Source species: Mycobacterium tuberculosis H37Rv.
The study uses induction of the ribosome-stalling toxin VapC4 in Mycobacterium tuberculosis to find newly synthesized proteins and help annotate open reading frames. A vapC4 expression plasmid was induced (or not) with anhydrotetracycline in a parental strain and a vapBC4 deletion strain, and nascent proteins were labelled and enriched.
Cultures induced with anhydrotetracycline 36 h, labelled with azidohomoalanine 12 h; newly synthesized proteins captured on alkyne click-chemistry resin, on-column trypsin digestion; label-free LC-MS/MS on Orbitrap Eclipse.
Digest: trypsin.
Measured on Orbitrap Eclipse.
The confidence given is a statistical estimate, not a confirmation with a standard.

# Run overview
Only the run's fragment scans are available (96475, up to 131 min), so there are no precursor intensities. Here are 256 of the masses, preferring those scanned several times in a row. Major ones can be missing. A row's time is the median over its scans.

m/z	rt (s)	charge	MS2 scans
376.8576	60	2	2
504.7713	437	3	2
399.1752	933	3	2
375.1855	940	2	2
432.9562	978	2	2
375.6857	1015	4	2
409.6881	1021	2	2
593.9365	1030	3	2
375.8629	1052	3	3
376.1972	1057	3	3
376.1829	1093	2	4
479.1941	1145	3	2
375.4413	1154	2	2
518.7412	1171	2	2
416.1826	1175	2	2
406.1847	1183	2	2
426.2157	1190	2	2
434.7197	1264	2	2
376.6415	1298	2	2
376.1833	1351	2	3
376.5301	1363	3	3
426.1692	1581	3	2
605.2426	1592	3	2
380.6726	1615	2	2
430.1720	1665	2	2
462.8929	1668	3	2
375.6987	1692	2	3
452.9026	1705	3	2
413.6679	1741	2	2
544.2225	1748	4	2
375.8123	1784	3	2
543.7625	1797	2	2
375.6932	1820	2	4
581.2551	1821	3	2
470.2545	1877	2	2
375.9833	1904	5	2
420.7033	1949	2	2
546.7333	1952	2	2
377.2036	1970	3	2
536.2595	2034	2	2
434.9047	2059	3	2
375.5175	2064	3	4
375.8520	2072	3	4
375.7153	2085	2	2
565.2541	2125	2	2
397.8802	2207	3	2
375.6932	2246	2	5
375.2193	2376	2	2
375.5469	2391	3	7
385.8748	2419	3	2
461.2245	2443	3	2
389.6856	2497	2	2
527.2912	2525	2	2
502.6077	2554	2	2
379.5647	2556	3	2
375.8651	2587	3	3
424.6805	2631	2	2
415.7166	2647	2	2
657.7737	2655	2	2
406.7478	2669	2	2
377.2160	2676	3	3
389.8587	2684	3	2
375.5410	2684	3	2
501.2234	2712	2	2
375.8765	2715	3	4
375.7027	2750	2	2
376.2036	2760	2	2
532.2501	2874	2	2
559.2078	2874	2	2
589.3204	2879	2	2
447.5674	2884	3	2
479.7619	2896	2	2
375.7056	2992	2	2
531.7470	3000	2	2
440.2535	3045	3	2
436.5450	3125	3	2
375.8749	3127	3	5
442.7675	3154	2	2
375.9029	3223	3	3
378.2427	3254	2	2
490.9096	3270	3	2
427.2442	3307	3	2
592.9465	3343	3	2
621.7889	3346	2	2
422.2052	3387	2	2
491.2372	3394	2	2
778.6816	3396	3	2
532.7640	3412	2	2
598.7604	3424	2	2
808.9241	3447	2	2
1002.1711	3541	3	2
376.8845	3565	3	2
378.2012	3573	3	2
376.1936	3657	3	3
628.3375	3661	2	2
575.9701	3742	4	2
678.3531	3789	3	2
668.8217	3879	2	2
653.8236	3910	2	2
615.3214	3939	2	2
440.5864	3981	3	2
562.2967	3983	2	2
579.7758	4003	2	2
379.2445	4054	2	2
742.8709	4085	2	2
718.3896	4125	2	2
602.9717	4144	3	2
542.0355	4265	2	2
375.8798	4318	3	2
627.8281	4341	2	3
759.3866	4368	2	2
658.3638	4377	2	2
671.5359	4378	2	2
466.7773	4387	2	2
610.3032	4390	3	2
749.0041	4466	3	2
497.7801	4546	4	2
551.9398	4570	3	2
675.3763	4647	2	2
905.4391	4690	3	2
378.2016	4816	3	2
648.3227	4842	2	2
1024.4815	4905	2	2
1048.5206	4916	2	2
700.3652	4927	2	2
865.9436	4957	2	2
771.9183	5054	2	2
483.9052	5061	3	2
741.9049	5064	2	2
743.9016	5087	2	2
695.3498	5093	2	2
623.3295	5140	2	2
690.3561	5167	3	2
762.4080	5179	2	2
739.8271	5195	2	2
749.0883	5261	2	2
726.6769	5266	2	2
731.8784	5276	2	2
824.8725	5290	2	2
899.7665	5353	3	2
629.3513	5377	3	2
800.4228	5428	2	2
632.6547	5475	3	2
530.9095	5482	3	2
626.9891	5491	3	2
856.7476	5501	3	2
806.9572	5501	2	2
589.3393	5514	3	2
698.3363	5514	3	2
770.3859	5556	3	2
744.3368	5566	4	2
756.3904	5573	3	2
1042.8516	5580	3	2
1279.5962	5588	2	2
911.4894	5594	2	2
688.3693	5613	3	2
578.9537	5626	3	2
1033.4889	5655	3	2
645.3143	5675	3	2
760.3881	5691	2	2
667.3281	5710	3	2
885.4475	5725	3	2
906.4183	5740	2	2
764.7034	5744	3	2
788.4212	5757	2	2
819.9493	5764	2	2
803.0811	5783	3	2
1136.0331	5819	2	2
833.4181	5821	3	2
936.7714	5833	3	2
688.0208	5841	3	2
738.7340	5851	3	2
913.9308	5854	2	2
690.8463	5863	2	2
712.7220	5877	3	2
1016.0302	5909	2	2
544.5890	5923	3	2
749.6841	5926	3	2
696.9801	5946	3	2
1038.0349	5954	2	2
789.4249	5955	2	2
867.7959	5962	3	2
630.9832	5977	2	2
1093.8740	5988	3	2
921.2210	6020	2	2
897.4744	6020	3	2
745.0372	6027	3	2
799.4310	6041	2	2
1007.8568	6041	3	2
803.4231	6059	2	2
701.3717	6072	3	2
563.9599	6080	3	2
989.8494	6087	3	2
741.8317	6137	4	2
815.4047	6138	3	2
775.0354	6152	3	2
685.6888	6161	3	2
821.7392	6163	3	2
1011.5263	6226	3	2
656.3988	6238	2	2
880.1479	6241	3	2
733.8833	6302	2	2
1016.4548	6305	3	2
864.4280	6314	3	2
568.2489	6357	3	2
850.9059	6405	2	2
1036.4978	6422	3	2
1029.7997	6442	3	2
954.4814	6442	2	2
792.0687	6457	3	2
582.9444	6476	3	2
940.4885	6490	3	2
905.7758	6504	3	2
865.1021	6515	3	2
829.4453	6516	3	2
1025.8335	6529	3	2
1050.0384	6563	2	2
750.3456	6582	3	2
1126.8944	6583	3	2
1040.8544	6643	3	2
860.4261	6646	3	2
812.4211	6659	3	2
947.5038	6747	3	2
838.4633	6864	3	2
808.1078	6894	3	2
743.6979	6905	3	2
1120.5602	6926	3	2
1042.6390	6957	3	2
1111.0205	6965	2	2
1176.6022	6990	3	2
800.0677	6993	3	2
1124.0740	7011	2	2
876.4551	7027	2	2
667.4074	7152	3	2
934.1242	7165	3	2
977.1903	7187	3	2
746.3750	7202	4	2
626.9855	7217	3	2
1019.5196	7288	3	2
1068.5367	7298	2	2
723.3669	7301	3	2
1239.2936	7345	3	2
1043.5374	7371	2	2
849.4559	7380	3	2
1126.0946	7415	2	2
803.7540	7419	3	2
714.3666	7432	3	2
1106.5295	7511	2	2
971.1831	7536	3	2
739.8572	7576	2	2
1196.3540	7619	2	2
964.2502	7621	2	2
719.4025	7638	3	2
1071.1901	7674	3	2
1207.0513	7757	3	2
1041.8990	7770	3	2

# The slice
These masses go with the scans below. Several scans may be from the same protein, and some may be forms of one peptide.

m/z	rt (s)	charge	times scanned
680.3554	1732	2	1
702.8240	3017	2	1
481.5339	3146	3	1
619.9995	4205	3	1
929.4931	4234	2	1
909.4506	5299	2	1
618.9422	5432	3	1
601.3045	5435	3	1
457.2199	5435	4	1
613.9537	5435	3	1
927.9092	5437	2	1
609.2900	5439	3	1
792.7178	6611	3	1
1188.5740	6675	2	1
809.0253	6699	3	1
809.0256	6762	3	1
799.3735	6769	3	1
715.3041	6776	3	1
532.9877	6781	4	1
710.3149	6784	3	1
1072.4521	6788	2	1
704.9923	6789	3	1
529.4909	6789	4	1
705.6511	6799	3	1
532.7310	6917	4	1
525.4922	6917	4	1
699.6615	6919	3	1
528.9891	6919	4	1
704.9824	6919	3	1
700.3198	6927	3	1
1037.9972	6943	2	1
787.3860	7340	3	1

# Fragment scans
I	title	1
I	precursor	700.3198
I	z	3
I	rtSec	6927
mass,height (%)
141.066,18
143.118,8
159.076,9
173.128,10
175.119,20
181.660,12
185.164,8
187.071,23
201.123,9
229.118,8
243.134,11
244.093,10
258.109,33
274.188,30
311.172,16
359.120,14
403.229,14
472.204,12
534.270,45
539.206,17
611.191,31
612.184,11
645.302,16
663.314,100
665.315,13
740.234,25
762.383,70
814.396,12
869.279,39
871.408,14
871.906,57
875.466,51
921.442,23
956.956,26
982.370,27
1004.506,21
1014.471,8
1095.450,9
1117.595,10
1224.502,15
Assigned peaks: 175.119 = y1; 274.188 = y2; 403.229 = y3; 534.270 = y4; 663.314 = y5; 762.383 = y6; 875.466 = y7; 1004.506 = y8; 1117.595 = y9; 871.906 = y14²⁺; 921.442 = y15²⁺; 956.956 = y16²⁺; 1014.471 = y17²⁺; 187.071 = b2; 258.109 = b3; 472.204 = b5; 740.234 = b7; 869.279 = b8; 982.370 = b9; 1095.450 = b10; 1224.502 = b11; 645.302 = y5-H2O; 159.076 = a2; 201.123 = int(VE-CO); 229.118 = int(VE); 243.134 = int(EL)
Peptide call: ADAVDDEELLELVEMEVR, carrying an aluminium ion in place of three protons (+23.958 Da) at an undetermined site - fairly high

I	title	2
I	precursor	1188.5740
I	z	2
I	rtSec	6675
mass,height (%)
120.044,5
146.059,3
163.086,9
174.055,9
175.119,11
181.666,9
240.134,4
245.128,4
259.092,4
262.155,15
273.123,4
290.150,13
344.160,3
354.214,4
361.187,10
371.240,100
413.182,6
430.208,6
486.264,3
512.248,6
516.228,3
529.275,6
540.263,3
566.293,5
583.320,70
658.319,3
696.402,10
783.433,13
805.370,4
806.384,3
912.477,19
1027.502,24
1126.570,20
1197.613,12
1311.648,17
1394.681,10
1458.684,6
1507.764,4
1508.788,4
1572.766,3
Assigned peaks: 175.119 = y1; 371.240 = y3; 486.264 = y4; 583.320 = y5; 696.402 = y6; 783.433 = y7; 912.477 = y8; 1027.502 = y9; 1126.570 = y10; 1197.613 = y11; 1311.648 = y12; 1458.684 = y13; 290.150 = b2; 361.187 = b3; 805.370 = b7; 354.214 = y3-NH3; 566.293 = y5-NH3; 1394.681 = y13-CH4SO; 1507.764 = y14-CH4SO; 430.208 = b4-H2O; 529.275 = b5-H2O; 658.319 = b6-H2O; 163.086 = a1; 262.155 = a2; 259.092 = int(EE)
Peptide call: W(kyn)VASVEELM(ox)NAVDESIPDPVR - fairly high

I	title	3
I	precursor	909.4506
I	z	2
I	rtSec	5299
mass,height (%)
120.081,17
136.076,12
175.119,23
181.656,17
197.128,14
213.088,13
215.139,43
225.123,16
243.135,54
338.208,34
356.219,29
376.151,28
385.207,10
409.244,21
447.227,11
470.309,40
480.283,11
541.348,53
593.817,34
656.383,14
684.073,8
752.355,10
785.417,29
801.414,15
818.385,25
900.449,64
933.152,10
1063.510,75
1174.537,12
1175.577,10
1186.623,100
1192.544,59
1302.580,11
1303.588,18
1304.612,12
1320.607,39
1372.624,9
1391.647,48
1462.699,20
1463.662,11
Assigned peaks: none
Peptide call: no reliable match

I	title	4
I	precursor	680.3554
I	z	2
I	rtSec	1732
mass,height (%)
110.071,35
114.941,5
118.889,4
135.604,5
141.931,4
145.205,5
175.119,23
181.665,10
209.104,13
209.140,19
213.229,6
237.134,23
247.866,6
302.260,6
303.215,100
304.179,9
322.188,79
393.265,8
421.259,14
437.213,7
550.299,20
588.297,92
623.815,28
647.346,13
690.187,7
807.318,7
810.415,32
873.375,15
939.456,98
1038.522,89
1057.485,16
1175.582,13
Assigned peaks: 175.119 = y1; 303.215 = y2; 647.346 = y5; 810.415 = y6; 939.456 = y7; 1038.522 = y8; 1175.582 = y9; 588.297 = y9²⁺; 623.815 = y10²⁺; 322.188 = b3; 421.259 = b4; 550.299 = b5; 1057.485 = b9; 304.179 = b3-H2O; 393.265 = a4; 209.104 = int(AH); 209.140 = int(HV-CO); 237.134 = int(HV); 437.213 = int(AHVE); 110.071 = imm(H)
Peptide call: IAHVEYQTDKR - high

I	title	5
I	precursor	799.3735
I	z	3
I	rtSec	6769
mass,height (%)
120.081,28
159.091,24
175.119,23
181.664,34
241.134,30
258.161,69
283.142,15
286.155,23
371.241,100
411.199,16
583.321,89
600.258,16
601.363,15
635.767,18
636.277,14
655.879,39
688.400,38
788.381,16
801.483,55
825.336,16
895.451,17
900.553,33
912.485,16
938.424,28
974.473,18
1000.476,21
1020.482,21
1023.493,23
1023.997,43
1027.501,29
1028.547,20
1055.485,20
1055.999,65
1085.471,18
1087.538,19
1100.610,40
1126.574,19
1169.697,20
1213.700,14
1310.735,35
Relative to scan 2, this peptide measures about 19.97 Da heavier. The peaks in common include that scan's y1, y3, y5, y8, y9 and y10. Shifted by that mass: scan 2's b7 to 825.336.
Assigned peaks: 175.119 = y1; 371.241 = y3; 583.321 = y5; 912.485 = y8; 1027.501 = y9; 1126.574 = y10; 1020.482 = y18²⁺; 1055.999 = y19²⁺; 286.155 = b2; 825.336 = b7; 938.424 = b8; 1085.471 = b9; 895.451 = y8-NH3; 258.161 = a2; 159.091 = imm(W)
Peptide call: WVASVEELM(ox)NAVDESIPDPVR + an aluminium ion in place of three protons (+23.958 Da) (site open) - fairly high

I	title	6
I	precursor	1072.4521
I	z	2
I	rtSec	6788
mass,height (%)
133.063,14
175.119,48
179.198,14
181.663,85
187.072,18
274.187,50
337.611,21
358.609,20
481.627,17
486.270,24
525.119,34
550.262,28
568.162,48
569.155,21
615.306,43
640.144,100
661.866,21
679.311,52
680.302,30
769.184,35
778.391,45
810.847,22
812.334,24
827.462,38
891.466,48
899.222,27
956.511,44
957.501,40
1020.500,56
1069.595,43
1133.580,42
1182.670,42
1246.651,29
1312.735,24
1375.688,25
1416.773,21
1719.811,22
Compared with scan 1, this peptide measures about 44.95 Da heavier. Recurring here: that scan's b2, y1 and y2.
Assigned peaks: 175.119 = y1; 274.187 = y2; 550.262 = y4; 679.311 = y5; 778.391 = y6; 891.466 = y7; 1020.500 = y8; 1133.580 = y9; 1246.651 = y10; 1375.688 = y11; 187.072 = b2; 525.119 = b5; 640.144 = b6; 769.184 = b7; 486.270 = y4-CH4SO; 615.306 = y5-CH4SO; 827.462 = y7-CH4SO; 1069.595 = y9-CH4SO; 1182.670 = y10-CH4SO
Peptide call: ADAVDDEELLELVEM(ox)EVR plus an iron(III) ion in place of three protons (+52.911 Da), site not determined - fairly high

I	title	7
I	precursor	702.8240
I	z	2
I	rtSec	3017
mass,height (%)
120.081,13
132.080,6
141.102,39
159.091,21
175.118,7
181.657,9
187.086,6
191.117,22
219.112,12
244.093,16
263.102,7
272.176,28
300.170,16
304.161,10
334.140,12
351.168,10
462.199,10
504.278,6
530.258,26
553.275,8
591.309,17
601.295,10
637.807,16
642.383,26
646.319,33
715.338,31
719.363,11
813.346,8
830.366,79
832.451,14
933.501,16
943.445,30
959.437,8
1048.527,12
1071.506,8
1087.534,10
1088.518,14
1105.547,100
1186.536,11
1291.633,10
Assigned peaks: 175.118 = y1; 304.161 = y2; 530.258 = y4; 601.295 = y5; 715.338 = y6; 830.366 = y7; 943.445 = y8; 1071.506 = y9; 1186.536 = y10; 219.112 = b2; 334.140 = b3; 462.199 = b4; 813.346 = y7-NH3; 191.117 = a2; 120.081 = imm(F)
Peptide call: AFDQIDNAPEER - high
Probable co-eluting peptide: IWGDTLQSNKDK [z=2] - 300.170 = b2; 504.278 = y4; 591.309 = y5; 832.451 = y7; 933.501 = y8; 1048.527 = y9; 1105.547 = y10; 1291.633 = y11

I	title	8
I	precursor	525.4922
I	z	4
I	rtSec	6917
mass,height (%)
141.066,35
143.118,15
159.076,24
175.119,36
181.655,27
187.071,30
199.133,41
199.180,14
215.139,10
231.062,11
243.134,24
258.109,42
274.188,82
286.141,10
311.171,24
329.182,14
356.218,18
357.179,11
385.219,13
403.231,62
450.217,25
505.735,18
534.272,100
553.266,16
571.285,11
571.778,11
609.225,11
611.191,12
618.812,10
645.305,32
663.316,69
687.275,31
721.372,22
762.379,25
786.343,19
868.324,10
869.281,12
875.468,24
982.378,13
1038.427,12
The same neutral mass as scan 1, in a different charge state and at about the same time. A modification may sit on another residue here, which would move the fragments between the two sites. Recurring here: scan 1's b8, y1, y2, y3, y4, y5, y6 and y7.
Assigned peaks: 175.119 = y1; 274.188 = y2; 403.231 = y3; 534.272 = y4; 663.316 = y5; 762.379 = y6; 875.468 = y7; 187.071 = b2; 258.109 = b3; 357.179 = b4; 611.191 = b6; 869.281 = b8; 385.219 = y3-H2O; 645.305 = y5-H2O; 159.076 = a2; 329.182 = a4; 215.139 = int(EL-CO); 243.134 = int(EL); 286.141 = int(DAV); 356.218 = int(ELL)
Peptide call: ADAVDDEELLELVEMEVR with an aluminium ion in place of three protons (+23.958 Da) (unlocalised) - fairly high

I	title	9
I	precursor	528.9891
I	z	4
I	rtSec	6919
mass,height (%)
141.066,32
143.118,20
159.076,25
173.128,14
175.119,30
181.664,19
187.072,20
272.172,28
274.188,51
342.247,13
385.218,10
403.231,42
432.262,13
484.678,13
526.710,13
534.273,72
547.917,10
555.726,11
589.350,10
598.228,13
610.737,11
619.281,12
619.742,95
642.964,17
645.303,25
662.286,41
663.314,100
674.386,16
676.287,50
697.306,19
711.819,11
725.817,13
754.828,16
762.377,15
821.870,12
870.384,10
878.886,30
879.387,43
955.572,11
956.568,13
Assigned peaks: 175.119 = y1; 274.188 = y2; 403.231 = y3; 534.273 = y4; 663.314 = y5; 762.377 = y6; 878.886 = y14²⁺; 187.072 = b2; 385.218 = y3-H2O; 645.303 = y5-H2O; 159.076 = a2; 879.387 = y14²⁺ iso1
Peptide call: ADAVDDEELLELVEMEVR and a calcium ion in place of two protons (+37.947 Da), position not fixed by the fragments - low

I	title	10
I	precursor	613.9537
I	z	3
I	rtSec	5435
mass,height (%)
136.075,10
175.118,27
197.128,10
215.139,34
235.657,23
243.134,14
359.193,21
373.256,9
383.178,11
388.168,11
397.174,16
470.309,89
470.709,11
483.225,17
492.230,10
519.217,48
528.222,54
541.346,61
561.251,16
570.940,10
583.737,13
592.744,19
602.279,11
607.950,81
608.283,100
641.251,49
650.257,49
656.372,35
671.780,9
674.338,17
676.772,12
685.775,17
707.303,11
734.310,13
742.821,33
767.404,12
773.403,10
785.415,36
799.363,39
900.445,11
Assigned peaks: 175.118 = y1; 373.256 = y3; 470.309 = y4; 235.657 = y4²⁺; 541.346 = y5; 656.372 = y6; 785.415 = y7; 900.445 = y8; 671.780 = y11²⁺; 707.303 = y12²⁺; 742.821 = y13²⁺; 799.363 = y14²⁺; 570.940 = y15³⁺; 243.134 = b2; 767.404 = y7-H2O; 734.310 = y13-NH3²⁺; 215.139 = a2; 607.950 = p-H2O³⁺; 608.283 = p-NH3³⁺; 197.128 = int(PV)
Peptide call: ELLAAQEFDEDAPVVR plus a calcium ion in place of two protons (+37.947 Da), site not determined - fairly high

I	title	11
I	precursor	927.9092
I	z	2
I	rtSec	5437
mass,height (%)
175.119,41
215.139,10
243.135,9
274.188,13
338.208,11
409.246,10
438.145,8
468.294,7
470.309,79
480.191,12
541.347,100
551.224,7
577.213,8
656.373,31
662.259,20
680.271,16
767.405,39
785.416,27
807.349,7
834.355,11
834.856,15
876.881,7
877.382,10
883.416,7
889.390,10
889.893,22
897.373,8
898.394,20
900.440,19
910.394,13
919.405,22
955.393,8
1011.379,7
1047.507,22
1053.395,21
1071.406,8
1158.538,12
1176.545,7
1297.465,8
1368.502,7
Relative to scan 10, the neutral mass is about 14.96 Da heavier. The peaks in common include scan 10's b2, y1, y4, y5, y6, y7 and y8.
Assigned peaks: 175.119 = y1; 274.188 = y2; 470.309 = y4; 541.347 = y5; 656.373 = y6; 785.416 = y7; 900.440 = y8; 1047.507 = y9; 243.135 = b2; 767.405 = y7-H2O; 883.416 = y8-NH3; 338.208 = b3-H2O; 409.246 = b4-H2O; 215.139 = a2
Peptide call: ELLAAQEFDEDAPVVR + an iron(III) ion in place of three protons (+52.911 Da) (site open) - fairly high

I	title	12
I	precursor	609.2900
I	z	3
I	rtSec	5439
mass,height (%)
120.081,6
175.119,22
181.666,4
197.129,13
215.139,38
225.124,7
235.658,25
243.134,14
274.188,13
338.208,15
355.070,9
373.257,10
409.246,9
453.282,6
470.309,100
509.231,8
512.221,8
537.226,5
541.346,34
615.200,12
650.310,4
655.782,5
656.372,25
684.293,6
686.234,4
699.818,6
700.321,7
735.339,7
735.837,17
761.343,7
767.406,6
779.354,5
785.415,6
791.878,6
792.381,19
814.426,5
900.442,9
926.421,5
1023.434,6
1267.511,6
Relative to scan 10, the neutral mass is about 13.99 Da lighter. Shared peaks include scan 10's y1, y3, y4, y4²⁺, y5, y6, y7 and y8.
Assigned peaks: 175.119 = y1; 274.188 = y2; 373.257 = y3; 470.309 = y4; 235.658 = y4²⁺; 541.346 = y5; 656.372 = y6; 785.415 = y7; 900.442 = y8; 243.134 = b2; 779.354 = b7; 926.421 = b8; 453.282 = y4-NH3; 767.406 = y7-H2O; 655.782 = y11-H2O²⁺; 225.124 = b2-H2O; 338.208 = b3-H2O; 409.246 = b4-H2O; 761.343 = b7-H2O; 1023.434 = b9-H2O; 1267.511 = b11-H2O; 215.139 = a2; 197.129 = int(PV); 120.081 = imm(F)
Peptide call: ELLAAQEFDEDAPVVR with an aluminium ion in place of three protons (+23.958 Da); the site is not settled - fairly high

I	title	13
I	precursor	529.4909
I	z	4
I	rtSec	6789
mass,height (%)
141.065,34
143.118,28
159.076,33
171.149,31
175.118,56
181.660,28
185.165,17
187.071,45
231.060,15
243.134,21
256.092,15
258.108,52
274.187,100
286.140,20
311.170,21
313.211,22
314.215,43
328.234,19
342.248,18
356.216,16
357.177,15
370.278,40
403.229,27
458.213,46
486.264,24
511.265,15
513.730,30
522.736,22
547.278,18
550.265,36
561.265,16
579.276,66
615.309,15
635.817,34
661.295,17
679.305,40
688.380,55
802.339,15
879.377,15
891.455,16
Compared with scan 8, this peptide measures about 15.99 Da heavier. Recurring here: that scan's b2, b3, b4, y1, y2 and y3. Shifted by that mass: scan 8's y4 to 550.265.
Assigned peaks: 175.118 = y1; 274.187 = y2; 403.229 = y3; 550.265 = y4; 802.339 = y6; 458.213 = y7²⁺; 522.736 = y8²⁺; 579.276 = y9²⁺; 635.817 = y10²⁺; 187.071 = b2; 258.108 = b3; 357.177 = b4; 486.264 = y4-CH4SO; 513.730 = y8-H2O²⁺; 547.278 = y9-CH4SO²⁺; 159.076 = a2; 231.060 = int(DD); 243.134 = int(EL); 286.140 = int(DAV); 356.216 = int(ELL)
Peptide call: ADAVDDEELLELVEM(ox)EVR, carrying an aluminium ion in place of three protons (+23.958 Da) at an undetermined site - fairly high

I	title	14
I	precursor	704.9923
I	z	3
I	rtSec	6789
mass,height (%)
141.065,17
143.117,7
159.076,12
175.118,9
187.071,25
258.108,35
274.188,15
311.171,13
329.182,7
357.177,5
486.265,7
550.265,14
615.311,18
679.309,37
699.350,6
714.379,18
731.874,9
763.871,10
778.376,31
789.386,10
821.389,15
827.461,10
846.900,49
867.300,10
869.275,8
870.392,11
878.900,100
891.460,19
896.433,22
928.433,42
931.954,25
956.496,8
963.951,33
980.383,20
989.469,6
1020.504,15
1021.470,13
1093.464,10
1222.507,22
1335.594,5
Against scan 13, this peptide measures about 1.98 Da lighter. Shared peaks include that scan's b2, b3, b4, y1, y2 and y4.
Assigned peaks: 175.118 = y1; 274.188 = y2; 550.265 = y4; 679.309 = y5; 778.376 = y6; 891.460 = y7; 1020.504 = y8; 699.350 = y11²⁺; 763.871 = y12²⁺; 821.389 = y13²⁺; 878.900 = y14²⁺; 928.433 = y15²⁺; 963.951 = y16²⁺; 1021.470 = y17²⁺; 187.071 = b2; 258.108 = b3; 357.177 = b4; 867.300 = b8; 980.383 = b9; 1093.464 = b10; 1222.507 = b11; 1335.594 = b12; 486.265 = y4-CH4SO; 615.311 = y5-CH4SO; 714.379 = y6-CH4SO; 827.461 = y7-CH4SO; 731.874 = y12-CH4SO²⁺; 789.386 = y13-CH4SO²⁺; 846.900 = y14-CH4SO²⁺; 870.392 = y14-NH3²⁺; 896.433 = y15-CH4SO²⁺; 931.954 = y16-CH4SO²⁺; 989.469 = y17-CH4SO²⁺; 159.076 = a2; 329.182 = a4
Peptide call: ADAVDDEELLELVEM(ox)EVR plus a sodium ion in place of a proton (+21.982 Da), site not determined - fairly high

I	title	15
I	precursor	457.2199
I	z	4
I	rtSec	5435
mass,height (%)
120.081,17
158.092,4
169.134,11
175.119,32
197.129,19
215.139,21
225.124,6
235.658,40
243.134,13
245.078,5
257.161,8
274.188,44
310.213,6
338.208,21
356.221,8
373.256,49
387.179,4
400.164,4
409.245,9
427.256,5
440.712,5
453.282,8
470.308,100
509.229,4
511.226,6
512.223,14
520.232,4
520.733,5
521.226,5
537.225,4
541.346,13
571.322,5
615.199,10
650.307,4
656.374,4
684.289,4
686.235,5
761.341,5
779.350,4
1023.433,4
Same neutral mass as scan 12, in a different charge state and at about the same time. The peaks in common include scan 12's b7, y1, y2, y3, y4, y4²⁺, y5 and y6.
Assigned peaks: 175.119 = y1; 274.188 = y2; 373.256 = y3; 470.308 = y4; 235.658 = y4²⁺; 541.346 = y5; 656.374 = y6; 243.134 = b2; 356.221 = b3; 427.256 = b4; 779.350 = b7; 158.092 = y1-NH3; 257.161 = y2-NH3; 453.282 = y4-NH3; 225.124 = b2-H2O; 338.208 = b3-H2O; 409.245 = b4-H2O; 761.341 = b7-H2O; 1023.433 = b9-H2O; 215.139 = a2; 169.134 = int(PV-CO); 197.129 = int(PV); 245.078 = int(DE); 120.081 = imm(F)
Peptide call: ELLAAQEFDEDAPVVR with an aluminium ion in place of three protons (+23.958 Da); the site is not settled - fairly high

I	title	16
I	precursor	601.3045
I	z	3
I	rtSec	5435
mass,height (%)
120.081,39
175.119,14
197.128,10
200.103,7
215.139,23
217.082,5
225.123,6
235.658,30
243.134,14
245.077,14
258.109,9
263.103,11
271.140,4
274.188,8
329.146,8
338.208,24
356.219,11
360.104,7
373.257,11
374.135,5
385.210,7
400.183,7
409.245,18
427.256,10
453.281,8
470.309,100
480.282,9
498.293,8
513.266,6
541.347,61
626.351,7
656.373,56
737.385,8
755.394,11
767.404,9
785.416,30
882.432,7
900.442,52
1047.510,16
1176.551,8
Compared with scan 12, this peptide measures about 23.96 Da lighter. The peaks in common include scan 12's y2, y3, y4, y4²⁺, y5, y6, y7 and y8. Shifted by that mass: that scan's b7 to 755.394.
Assigned peaks: 175.119 = y1; 274.188 = y2; 373.257 = y3; 470.309 = y4; 235.658 = y4²⁺; 541.347 = y5; 656.373 = y6; 785.416 = y7; 900.442 = y8; 1047.510 = y9; 1176.551 = y10; 243.134 = b2; 356.219 = b3; 427.256 = b4; 498.293 = b5; 626.351 = b6; 755.394 = b7; 453.281 = y4-NH3; 767.404 = y7-H2O; 882.432 = y8-H2O; 225.123 = b2-H2O; 338.208 = b3-H2O; 409.245 = b4-H2O; 480.282 = b5-H2O; 737.385 = b7-H2O; 215.139 = a2; 197.128 = int(PV); 200.103 = int(AQ); 217.082 = int(DE-CO); 245.077 = int(DE); 258.109 = int(QE); 263.103 = int(FD); 271.140 = int(AAQ); 329.146 = int(AQE); 360.104 = int(DED); 400.183 = int(AAQE); 120.081 = imm(F)
Peptide call: ELLAAQEFDEDAPVVR - high

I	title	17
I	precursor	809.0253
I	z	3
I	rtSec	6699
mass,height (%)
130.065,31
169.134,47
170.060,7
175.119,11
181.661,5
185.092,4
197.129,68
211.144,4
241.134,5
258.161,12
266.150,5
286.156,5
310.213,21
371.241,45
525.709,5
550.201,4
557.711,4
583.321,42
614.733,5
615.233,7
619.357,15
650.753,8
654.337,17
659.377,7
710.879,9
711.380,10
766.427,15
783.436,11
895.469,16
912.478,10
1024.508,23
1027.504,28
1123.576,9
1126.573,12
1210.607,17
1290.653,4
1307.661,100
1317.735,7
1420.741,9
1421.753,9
Assigned peaks: 175.119 = y1; 371.241 = y3; 583.321 = y5; 783.436 = y7; 912.478 = y8; 1027.504 = y9; 1126.573 = y10; 286.156 = b2; 258.161 = a2
Peptide call: WVASVEELM(ox)NAVDESIPDPVR and an iron(III) ion in place of three protons (+52.911 Da), position not fixed by the fragments - low

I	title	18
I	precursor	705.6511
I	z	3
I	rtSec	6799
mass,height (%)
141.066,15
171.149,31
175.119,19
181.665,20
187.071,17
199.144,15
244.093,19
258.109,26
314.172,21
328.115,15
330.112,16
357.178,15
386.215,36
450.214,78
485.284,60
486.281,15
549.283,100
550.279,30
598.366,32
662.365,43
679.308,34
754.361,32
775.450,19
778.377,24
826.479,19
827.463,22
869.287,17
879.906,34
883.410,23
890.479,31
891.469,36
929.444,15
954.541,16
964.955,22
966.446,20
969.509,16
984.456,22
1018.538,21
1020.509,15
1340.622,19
The same neutral mass as scan 13, at another charge and at about the same time. A modification may sit on another residue here, which would move the fragments between the two sites. The peaks in common include scan 13's b2, b3, b4 and y1.
Assigned peaks: 175.119 = y1; 679.308 = y5; 778.377 = y6; 891.469 = y7; 1020.509 = y8; 964.955 = y16²⁺; 187.071 = b2; 258.109 = b3; 357.178 = b4; 869.287 = b8; 827.463 = y7-CH4SO
Peptide call: ADAVDDEELLELVEM(ox)EVR + an aluminium ion in place of three protons (+23.958 Da) (site open) - fairly high

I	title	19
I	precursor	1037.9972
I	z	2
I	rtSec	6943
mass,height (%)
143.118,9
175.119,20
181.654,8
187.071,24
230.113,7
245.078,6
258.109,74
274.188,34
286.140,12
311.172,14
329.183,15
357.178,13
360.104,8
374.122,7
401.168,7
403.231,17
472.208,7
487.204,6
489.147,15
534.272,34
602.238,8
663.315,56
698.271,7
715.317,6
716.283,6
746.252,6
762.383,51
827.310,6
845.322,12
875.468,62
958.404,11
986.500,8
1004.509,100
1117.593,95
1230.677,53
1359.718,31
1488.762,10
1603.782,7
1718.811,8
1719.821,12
Relative to scan 1, this peptide measures about 23.96 Da lighter. Recurring here: that scan's y2, y3, y4, y5, y6, y7, y8 and y9. Moved by the same mass: that scan's b7 to 716.283, b8 to 845.322, b9 to 958.404.
Assigned peaks: 175.119 = y1; 274.188 = y2; 403.231 = y3; 534.272 = y4; 663.315 = y5; 762.383 = y6; 875.468 = y7; 1004.509 = y8; 1117.593 = y9; 1230.677 = y10; 1359.718 = y11; 1488.762 = y12; 1603.782 = y13; 1718.811 = y14; 187.071 = b2; 258.109 = b3; 357.178 = b4; 472.208 = b5; 716.283 = b7; 845.322 = b8; 958.404 = b9; 986.500 = y8-H2O; 698.271 = b7-H2O; 827.310 = b8-H2O; 230.113 = a3; 329.183 = a4; 245.078 = int(DE); 286.140 = int(DAV); 360.104 = int(DDE); 374.122 = int(DEE); 401.168 = int(DAVD); 487.204 = int(DEEL); 489.147 = int(DDEE); 1719.821 = y14 iso1
Peptide call: ADAVDDEELLELVEMEVR - high

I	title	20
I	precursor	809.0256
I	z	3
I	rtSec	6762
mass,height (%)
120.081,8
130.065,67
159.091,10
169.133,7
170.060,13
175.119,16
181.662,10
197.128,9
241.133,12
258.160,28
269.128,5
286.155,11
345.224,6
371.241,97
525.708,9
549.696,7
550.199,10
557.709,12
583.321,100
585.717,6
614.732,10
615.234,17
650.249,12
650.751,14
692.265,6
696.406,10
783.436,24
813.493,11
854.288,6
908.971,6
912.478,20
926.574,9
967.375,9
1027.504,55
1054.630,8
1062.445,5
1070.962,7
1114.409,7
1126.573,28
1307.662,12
Compared with scan 5, the neutral mass is about 28.96 Da heavier. Recurring here: scan 5's b2, y1, y3, y5, y8, y9 and y10. Moved by the same mass: that scan's b7 to 854.288, b8 to 967.375, b9 to 1114.409.
Assigned peaks: 175.119 = y1; 371.241 = y3; 583.321 = y5; 696.406 = y6; 783.436 = y7; 912.478 = y8; 1027.504 = y9; 1126.573 = y10; 286.155 = b2; 854.288 = b7; 967.375 = b8; 1114.409 = b9; 258.160 = a2; 169.133 = int(PV-CO); 197.128 = int(PV); 159.091 = imm(W)
Peptide call: WVASVEELM(ox)NAVDESIPDPVR, carrying an iron(III) ion in place of three protons (+52.911 Da) at an undetermined site - fairly high

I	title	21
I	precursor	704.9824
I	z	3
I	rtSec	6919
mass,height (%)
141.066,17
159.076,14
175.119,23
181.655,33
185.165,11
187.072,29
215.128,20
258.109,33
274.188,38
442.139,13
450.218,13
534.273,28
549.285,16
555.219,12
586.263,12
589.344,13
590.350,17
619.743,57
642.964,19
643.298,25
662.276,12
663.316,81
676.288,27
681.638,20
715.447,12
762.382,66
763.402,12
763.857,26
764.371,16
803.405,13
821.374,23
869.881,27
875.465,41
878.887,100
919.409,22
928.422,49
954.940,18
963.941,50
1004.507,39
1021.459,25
Against scan 19, the neutral mass is about 37.95 Da heavier. Shared peaks include that scan's b3, y1, y2, y4, y5, y6, y7 and y8.
Assigned peaks: 175.119 = y1; 274.188 = y2; 534.273 = y4; 663.316 = y5; 762.382 = y6; 875.465 = y7; 1004.507 = y8; 763.857 = y12²⁺; 821.374 = y13²⁺; 878.887 = y14²⁺; 928.422 = y15²⁺; 963.941 = y16²⁺; 642.964 = y16³⁺; 1021.459 = y17²⁺; 187.072 = b2; 258.109 = b3; 869.881 = y14-H2O²⁺; 919.409 = y15-H2O²⁺; 954.940 = y16-H2O²⁺; 159.076 = a2; 643.298 = y16³⁺ iso1
Peptide call: ADAVDDEELLELVEMEVR, carrying a calcium ion in place of two protons (+37.947 Da) at an undetermined site - fairly high

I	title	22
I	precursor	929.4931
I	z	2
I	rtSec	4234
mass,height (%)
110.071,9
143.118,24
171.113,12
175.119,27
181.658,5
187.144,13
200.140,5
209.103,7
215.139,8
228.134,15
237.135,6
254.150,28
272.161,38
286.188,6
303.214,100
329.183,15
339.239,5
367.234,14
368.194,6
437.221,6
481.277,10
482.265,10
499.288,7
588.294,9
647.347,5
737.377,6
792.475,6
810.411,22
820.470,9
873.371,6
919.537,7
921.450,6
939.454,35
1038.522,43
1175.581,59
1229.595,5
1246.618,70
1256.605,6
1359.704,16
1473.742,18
Relative to scan 4, this peptide measures about 498.28 Da heavier. Recurring here: that scan's y1, y2, y5, y6, y7, y8, y9 and y9²⁺. Moved by the same mass: scan 4's b3 to 820.470 (b8 here), b4 to 919.537 (b9 here).
Assigned peaks: 175.119 = y1; 303.214 = y2; 647.347 = y5; 810.411 = y6; 939.454 = y7; 1038.522 = y8; 1175.581 = y9; 588.294 = y9²⁺; 1246.618 = y10; 1359.704 = y11; 1473.742 = y12; 737.377 = y12²⁺; 171.113 = b2; 272.161 = b3; 499.288 = b5; 820.470 = b8; 919.537 = b9; 286.188 = y2-NH3; 921.450 = y7-H2O; 1229.595 = y10-NH3; 254.150 = b3-H2O; 367.234 = b4-H2O; 481.277 = b5-H2O; 482.265 = b5-NH3; 143.118 = a2; 792.475 = a8; 187.144 = int(IT-CO); 200.140 = int(IN-CO); 209.103 = int(AH); 215.139 = int(IT); 228.134 = int(IN); 237.135 = int(HV); 329.183 = int(TIN); 110.071 = imm(H)
Peptide call: GITINIAHVEYQTDKR - high

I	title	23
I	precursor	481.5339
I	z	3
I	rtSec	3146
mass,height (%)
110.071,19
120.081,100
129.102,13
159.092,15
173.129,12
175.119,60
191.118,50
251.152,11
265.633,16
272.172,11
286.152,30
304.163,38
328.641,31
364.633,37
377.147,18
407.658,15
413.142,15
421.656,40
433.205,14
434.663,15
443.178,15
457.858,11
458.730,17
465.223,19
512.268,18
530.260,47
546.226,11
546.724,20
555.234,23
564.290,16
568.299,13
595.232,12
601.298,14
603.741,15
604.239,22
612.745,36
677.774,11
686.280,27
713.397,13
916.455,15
Compared with scan 7, this peptide measures about 37.95 Da heavier. Shared peaks include that scan's y1, y2, y4 and y5.
Assigned peaks: 175.119 = y1; 304.163 = y2; 433.205 = y3; 530.260 = y4; 265.633 = y4²⁺; 601.298 = y5; 434.663 = y7²⁺; 555.234 = y9²⁺; 612.745 = y10²⁺; 686.280 = y11²⁺; 457.858 = y11³⁺; 286.152 = y2-H2O; 546.226 = y9-H2O²⁺; 546.724 = y9-NH3²⁺; 603.741 = y10-H2O²⁺; 604.239 = y10-NH3²⁺; 677.774 = y11-NH3²⁺; 191.118 = a2; 120.081 = imm(F)
Peptide call: AFDQIDNAPEER + a calcium ion in place of two protons (+37.947 Da) (site open) - fairly high

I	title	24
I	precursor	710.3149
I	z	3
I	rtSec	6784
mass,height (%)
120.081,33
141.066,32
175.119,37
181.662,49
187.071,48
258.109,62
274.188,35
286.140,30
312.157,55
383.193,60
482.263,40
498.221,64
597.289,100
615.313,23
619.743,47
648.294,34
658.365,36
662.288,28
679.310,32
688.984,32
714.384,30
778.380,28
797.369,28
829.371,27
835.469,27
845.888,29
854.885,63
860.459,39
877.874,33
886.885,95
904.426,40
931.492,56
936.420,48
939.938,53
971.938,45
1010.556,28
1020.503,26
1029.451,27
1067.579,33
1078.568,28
Compared with scan 21, this peptide measures about 16.00 Da heavier. Recurring here: that scan's b2, b3, y1 and y2. Moved by the same mass, divided by the ion's charge: scan 21's y5 to 679.310, y6 to 778.380, y8 to 1020.503, y13²⁺ to 829.371, y14²⁺ to 886.885.
Assigned peaks: 175.119 = y1; 274.188 = y2; 679.310 = y5; 778.380 = y6; 1020.503 = y8; 829.371 = y13²⁺; 886.885 = y14²⁺; 936.420 = y15²⁺; 971.938 = y16²⁺; 648.294 = y16³⁺; 1029.451 = y17²⁺; 187.071 = b2; 258.109 = b3; 615.313 = y5-CH4SO; 662.288 = y5-NH3; 714.384 = y6-CH4SO; 797.369 = y13-CH4SO²⁺; 854.885 = y14-CH4SO²⁺; 877.874 = y14-H2O²⁺; 904.426 = y15-CH4SO²⁺; 939.938 = y16-CH4SO²⁺; 688.984 = p-CH4SO³⁺; 286.140 = int(DAV)
Peptide call: ADAVDDEELLELVEM(ox)EVR with a calcium ion in place of two protons (+37.947 Da) (unlocalised) - fairly high

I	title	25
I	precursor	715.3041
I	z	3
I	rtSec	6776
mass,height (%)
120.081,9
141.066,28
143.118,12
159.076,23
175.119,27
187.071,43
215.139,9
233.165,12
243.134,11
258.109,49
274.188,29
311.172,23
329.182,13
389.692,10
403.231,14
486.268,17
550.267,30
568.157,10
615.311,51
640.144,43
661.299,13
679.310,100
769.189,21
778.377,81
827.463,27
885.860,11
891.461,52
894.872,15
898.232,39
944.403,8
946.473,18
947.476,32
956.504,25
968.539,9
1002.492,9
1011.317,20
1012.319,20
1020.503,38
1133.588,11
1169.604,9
Same neutral mass as scan 6, in a different charge state and at about the same time. The peaks in common include that scan's y1, y2, y4, y5, y6, y7, y8 and y9.
Assigned peaks: 175.119 = y1; 274.188 = y2; 403.231 = y3; 550.267 = y4; 679.310 = y5; 778.377 = y6; 389.692 = y6²⁺; 891.461 = y7; 1020.503 = y8; 1133.588 = y9; 187.071 = b2; 258.109 = b3; 640.144 = b6; 769.189 = b7; 898.232 = b8; 1011.317 = b9; 486.268 = y4-CH4SO; 615.311 = y5-CH4SO; 661.299 = y5-H2O; 827.463 = y7-CH4SO; 956.504 = y8-CH4SO; 1002.492 = y8-H2O; 885.860 = y14-NH3²⁺; 159.076 = a2; 215.139 = int(EL-CO); 243.134 = int(EL); 1012.319 = b9 iso1
Peptide call: ADAVDDEELLELVEM(ox)EVR plus an iron(III) ion in place of three protons (+52.911 Da), site not determined - fairly high

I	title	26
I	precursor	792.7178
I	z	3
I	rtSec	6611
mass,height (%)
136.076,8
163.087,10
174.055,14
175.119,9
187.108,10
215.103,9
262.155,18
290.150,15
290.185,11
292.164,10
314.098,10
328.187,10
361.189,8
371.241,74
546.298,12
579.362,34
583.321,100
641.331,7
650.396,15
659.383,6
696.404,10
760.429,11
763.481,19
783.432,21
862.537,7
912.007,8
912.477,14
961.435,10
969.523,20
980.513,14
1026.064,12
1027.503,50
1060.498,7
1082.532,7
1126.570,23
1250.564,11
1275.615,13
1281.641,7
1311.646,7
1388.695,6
The same neutral mass as scan 2, in a different charge state. Recurring here: scan 2's y3, y5, y6, y7, y8, y9, y10 and y12.
Assigned peaks: 175.119 = y1; 371.241 = y3; 583.321 = y5; 292.164 = y5²⁺; 696.404 = y6; 783.432 = y7; 912.477 = y8; 1027.503 = y9; 1126.570 = y10; 1311.646 = y12; 290.150 = b2; 361.189 = b3; 1250.564 = b11; 163.087 = a1; 262.155 = a2; 187.108 = int(SV); 215.103 = int(VD)
Peptide call: W(kyn)VASVEELM(ox)NAVDESIPDPVR - fairly high

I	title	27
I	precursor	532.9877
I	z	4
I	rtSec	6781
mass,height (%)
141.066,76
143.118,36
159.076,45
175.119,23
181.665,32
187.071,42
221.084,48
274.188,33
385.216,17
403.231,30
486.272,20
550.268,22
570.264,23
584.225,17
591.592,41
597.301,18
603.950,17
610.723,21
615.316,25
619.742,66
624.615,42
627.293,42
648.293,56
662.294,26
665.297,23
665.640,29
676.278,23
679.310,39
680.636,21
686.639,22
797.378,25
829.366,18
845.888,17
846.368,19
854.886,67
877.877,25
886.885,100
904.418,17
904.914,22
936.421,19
The same neutral mass as scan 24, at another charge and at about the same time. A modification may sit on another residue here, which would move the fragments between the two sites. Shared peaks include scan 24's b2, y1, y2, y5, y13²⁺, y14²⁺ and y15²⁺.
Assigned peaks: 175.119 = y1; 274.188 = y2; 403.231 = y3; 550.268 = y4; 679.310 = y5; 829.366 = y13²⁺; 886.885 = y14²⁺; 936.421 = y15²⁺; 187.071 = b2; 385.216 = y3-H2O; 486.272 = y4-CH4SO; 662.294 = y5-NH3; 615.316 = y10-NH3²⁺; 854.886 = y14-CH4SO²⁺; 877.877 = y14-H2O²⁺; 904.418 = y15-CH4SO²⁺; 159.076 = a2; 904.914 = y15-CH4SO²⁺ iso1
Peptide call: ADAVDDEELLELVEM(ox)EVR plus a calcium ion in place of two protons (+37.947 Da), site not determined - fairly high

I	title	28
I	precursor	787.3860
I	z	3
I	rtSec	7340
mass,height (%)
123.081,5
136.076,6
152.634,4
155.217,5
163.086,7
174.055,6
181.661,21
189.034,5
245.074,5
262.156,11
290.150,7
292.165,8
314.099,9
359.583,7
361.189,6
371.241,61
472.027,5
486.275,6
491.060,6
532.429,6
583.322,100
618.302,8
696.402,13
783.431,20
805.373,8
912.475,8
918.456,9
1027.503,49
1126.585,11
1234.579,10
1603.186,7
Against scan 26, the neutral mass is about 16.00 Da lighter. The peaks in common include that scan's y3, y5, y5²⁺, y6, y7, y8, y9 and y10. Shifted by that mass: that scan's b11 to 1234.579.
Assigned peaks: 371.241 = y3; 486.275 = y4; 583.322 = y5; 292.165 = y5²⁺; 696.402 = y6; 783.431 = y7; 912.475 = y8; 1027.503 = y9; 1126.585 = y10; 290.150 = b2; 361.189 = b3; 805.373 = b7; 918.456 = b8; 1234.579 = b11; 163.086 = a1; 262.156 = a2
Peptide call: W(kyn)VASVEELMNAVDESIPDPVR - fairly high

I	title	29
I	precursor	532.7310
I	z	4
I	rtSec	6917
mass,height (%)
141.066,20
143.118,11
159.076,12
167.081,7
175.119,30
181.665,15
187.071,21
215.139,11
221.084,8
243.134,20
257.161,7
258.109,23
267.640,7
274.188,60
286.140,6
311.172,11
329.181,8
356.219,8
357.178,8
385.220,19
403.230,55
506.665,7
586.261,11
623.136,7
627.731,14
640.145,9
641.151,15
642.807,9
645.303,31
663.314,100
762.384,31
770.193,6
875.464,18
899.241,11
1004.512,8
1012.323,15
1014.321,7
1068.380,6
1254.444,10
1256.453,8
Against scan 6, the neutral mass is about 15.99 Da lighter. Shared peaks include scan 6's b2, b6, y1 and y2. Shifted by that mass: scan 6's y5 to 663.314, y6 to 762.384, y7 to 875.464, y8 to 1004.512.
Assigned peaks: 175.119 = y1; 274.188 = y2; 403.230 = y3; 267.640 = y4²⁺; 663.314 = y5; 762.384 = y6; 875.464 = y7; 1004.512 = y8; 187.071 = b2; 258.109 = b3; 357.178 = b4; 640.145 = b6; 257.161 = y2-NH3; 385.220 = y3-H2O; 645.303 = y5-H2O; 159.076 = a2; 329.181 = a4; 215.139 = int(EL-CO); 243.134 = int(EL); 286.140 = int(DAV); 356.219 = int(ELL)
Peptide call: ADAVDDEELLELVEMEVR with an iron(III) ion in place of three protons (+52.911 Da); the site is not settled - fairly high

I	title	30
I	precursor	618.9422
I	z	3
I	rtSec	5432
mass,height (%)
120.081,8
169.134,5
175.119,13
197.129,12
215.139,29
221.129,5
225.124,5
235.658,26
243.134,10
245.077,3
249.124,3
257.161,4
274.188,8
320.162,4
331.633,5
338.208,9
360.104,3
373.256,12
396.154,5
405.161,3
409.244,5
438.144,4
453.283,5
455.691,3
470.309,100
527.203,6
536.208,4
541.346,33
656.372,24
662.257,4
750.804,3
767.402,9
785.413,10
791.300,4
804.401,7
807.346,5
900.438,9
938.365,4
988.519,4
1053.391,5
The same neutral mass as scan 11, in a different charge state and at about the same time. The peaks in common include scan 11's b2, y1, y2, y4, y5, y6, y7 and y8.
Assigned peaks: 175.119 = y1; 274.188 = y2; 373.256 = y3; 470.309 = y4; 235.658 = y4²⁺; 541.346 = y5; 656.372 = y6; 785.413 = y7; 900.438 = y8; 243.134 = b2; 257.161 = y2-NH3; 453.283 = y4-NH3; 767.402 = y7-H2O; 225.124 = b2-H2O; 338.208 = b3-H2O; 409.244 = b4-H2O; 215.139 = a2; 169.134 = int(PV-CO); 197.129 = int(PV); 245.077 = int(DE); 360.104 = int(DED); 120.081 = imm(F)
Peptide call: ELLAAQEFDEDAPVVR and an iron(III) ion in place of three protons (+52.911 Da), position not fixed by the fragments - fairly high

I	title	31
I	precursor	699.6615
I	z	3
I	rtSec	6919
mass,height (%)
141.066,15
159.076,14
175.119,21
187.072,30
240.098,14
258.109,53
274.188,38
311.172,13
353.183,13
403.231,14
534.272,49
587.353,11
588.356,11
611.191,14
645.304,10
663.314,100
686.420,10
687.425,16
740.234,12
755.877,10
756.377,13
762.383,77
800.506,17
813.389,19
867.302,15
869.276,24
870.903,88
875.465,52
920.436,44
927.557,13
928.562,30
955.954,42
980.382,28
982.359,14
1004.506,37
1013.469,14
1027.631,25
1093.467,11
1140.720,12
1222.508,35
Compared with scan 14, the neutral mass is about 15.99 Da lighter. Recurring here: that scan's b2, b3, b8, b9, b10, b11, y1 and y2. Shifted by that mass: scan 14's y4 to 534.272, y5 to 663.314, y6 to 762.383, y7 to 875.465, y8 to 1004.506.
Assigned peaks: 175.119 = y1; 274.188 = y2; 403.231 = y3; 534.272 = y4; 663.314 = y5; 762.383 = y6; 875.465 = y7; 1004.506 = y8; 755.877 = y12²⁺; 813.389 = y13²⁺; 870.903 = y14²⁺; 920.436 = y15²⁺; 955.954 = y16²⁺; 1013.469 = y17²⁺; 187.072 = b2; 258.109 = b3; 867.302 = b8; 980.382 = b9; 1093.467 = b10; 1222.508 = b11; 645.304 = y5-H2O; 240.098 = b3-H2O; 159.076 = a2; 756.377 = y12²⁺ iso1
Peptide call: ADAVDDEELLELVEMEVR, carrying a sodium ion in place of a proton (+21.982 Da) at an undetermined site - fairly high

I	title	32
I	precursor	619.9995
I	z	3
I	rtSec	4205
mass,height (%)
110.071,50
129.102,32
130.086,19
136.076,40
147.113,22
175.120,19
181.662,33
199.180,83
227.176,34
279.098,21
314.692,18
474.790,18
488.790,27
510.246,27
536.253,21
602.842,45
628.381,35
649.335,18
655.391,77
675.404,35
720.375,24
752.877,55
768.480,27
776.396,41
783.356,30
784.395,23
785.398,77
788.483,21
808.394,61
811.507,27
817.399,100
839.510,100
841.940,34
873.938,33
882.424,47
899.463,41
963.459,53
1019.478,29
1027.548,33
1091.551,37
Assigned peaks: 147.113 = y1; 783.356 = y6; 882.424 = y7; 1019.478 = y8; 510.246 = y8²⁺; 655.391 = b6; 768.480 = b7; 839.510 = b8; 488.790 = b9²⁺; 602.842 = b11²⁺; 129.102 = y1-H2O; 130.086 = y1-NH3; 110.071 = imm(H); 136.076 = imm(Y)
Peptide call: RGITINIAHVEYQTDK - fairly high

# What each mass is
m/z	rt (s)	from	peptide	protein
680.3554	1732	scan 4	IAHVEYQTDKR	tuf
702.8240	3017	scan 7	AFDQIDNAPEER	tuf
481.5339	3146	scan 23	AFDQIDNAPEER with a calcium ion in place of two protons (+37.947 Da) (unlocalised)	tuf
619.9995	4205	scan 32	RGITINIAHVEYQTDK	tuf
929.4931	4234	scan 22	GITINIAHVEYQTDKR	tuf
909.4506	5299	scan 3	no label	-
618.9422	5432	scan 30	ELLAAQEFDEDAPVVR with an iron(III) ion in place of three protons (+52.911 Da) (unlocalised)	tuf
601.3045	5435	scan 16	ELLAAQEFDEDAPVVR	tuf
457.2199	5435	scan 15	ELLAAQEFDEDAPVVR with an aluminium ion in place of three protons (+23.958 Da); the site is not settled	tuf
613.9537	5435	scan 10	ELLAAQEFDEDAPVVR, carrying a calcium ion in place of two protons (+37.947 Da) at an undetermined site	tuf
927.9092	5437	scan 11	ELLAAQEFDEDAPVVR with an iron(III) ion in place of three protons (+52.911 Da) (unlocalised)	tuf
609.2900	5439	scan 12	ELLAAQEFDEDAPVVR with an aluminium ion in place of three protons (+23.958 Da) (unlocalised)	tuf
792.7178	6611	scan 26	W(kyn)VASVEELM(ox)NAVDESIPDPVR	tuf
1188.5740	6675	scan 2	W(kyn)VASVEELM(ox)NAVDESIPDPVR	tuf
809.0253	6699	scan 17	WVASVEELM(ox)NAVDESIPDPVR and an iron(III) ion in place of three protons (+52.911 Da), position not fixed by the fragments (only a guess)	tuf, if the peptide is right
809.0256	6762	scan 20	WVASVEELM(ox)NAVDESIPDPVR plus an iron(III) ion in place of three protons (+52.911 Da), site not determined	tuf
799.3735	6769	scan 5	WVASVEELM(ox)NAVDESIPDPVR plus an aluminium ion in place of three protons (+23.958 Da), site not determined	tuf
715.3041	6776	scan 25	ADAVDDEELLELVEM(ox)EVR with an iron(III) ion in place of three protons (+52.911 Da); the site is not settled	tuf
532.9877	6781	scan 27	ADAVDDEELLELVEM(ox)EVR + a calcium ion in place of two protons (+37.947 Da) (site open)	tuf
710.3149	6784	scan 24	ADAVDDEELLELVEM(ox)EVR with a calcium ion in place of two protons (+37.947 Da); the site is not settled	tuf
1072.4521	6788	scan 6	ADAVDDEELLELVEM(ox)EVR, carrying an iron(III) ion in place of three protons (+52.911 Da) at an undetermined site	tuf
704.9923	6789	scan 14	ADAVDDEELLELVEM(ox)EVR with a sodium ion in place of a proton (+21.982 Da); the site is not settled	tuf
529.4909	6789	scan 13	ADAVDDEELLELVEM(ox)EVR with an aluminium ion in place of three protons (+23.958 Da); the site is not settled	tuf
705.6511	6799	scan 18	ADAVDDEELLELVEM(ox)EVR and an aluminium ion in place of three protons (+23.958 Da), position not fixed by the fragments	tuf
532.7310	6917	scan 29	ADAVDDEELLELVEMEVR + an iron(III) ion in place of three protons (+52.911 Da) (site open)	tuf
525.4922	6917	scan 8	ADAVDDEELLELVEMEVR and an aluminium ion in place of three protons (+23.958 Da), position not fixed by the fragments	tuf
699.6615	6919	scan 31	ADAVDDEELLELVEMEVR and a sodium ion in place of a proton (+21.982 Da), position not fixed by the fragments	tuf
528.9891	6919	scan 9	ADAVDDEELLELVEMEVR plus a calcium ion in place of two protons (+37.947 Da), site not determined (only a guess)	tuf, if the peptide is right
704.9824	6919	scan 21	ADAVDDEELLELVEMEVR plus a calcium ion in place of two protons (+37.947 Da), site not determined	tuf
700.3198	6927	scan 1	ADAVDDEELLELVEMEVR, carrying an aluminium ion in place of three protons (+23.958 Da) at an undetermined site	tuf
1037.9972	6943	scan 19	ADAVDDEELLELVEMEVR	tuf
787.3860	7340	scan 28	W(kyn)VASVEELMNAVDESIPDPVR	tuf

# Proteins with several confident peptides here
- Scans 1, 2, 4, 5, 6, 7, 8, 10, 11, 12, 13, 14, 15, 16, 18, 19, 20, 21, 22, 23, 24, 25, 26, 27, 28, 29, 30, 31 and 32: 7 peptides of Elongation factor Tu (tuf, P9WNN1). These scans cover residues 48-59, 61-77, 140-173 and 186-206 of its 396 residues. Scans 9 and 17 may belong here too.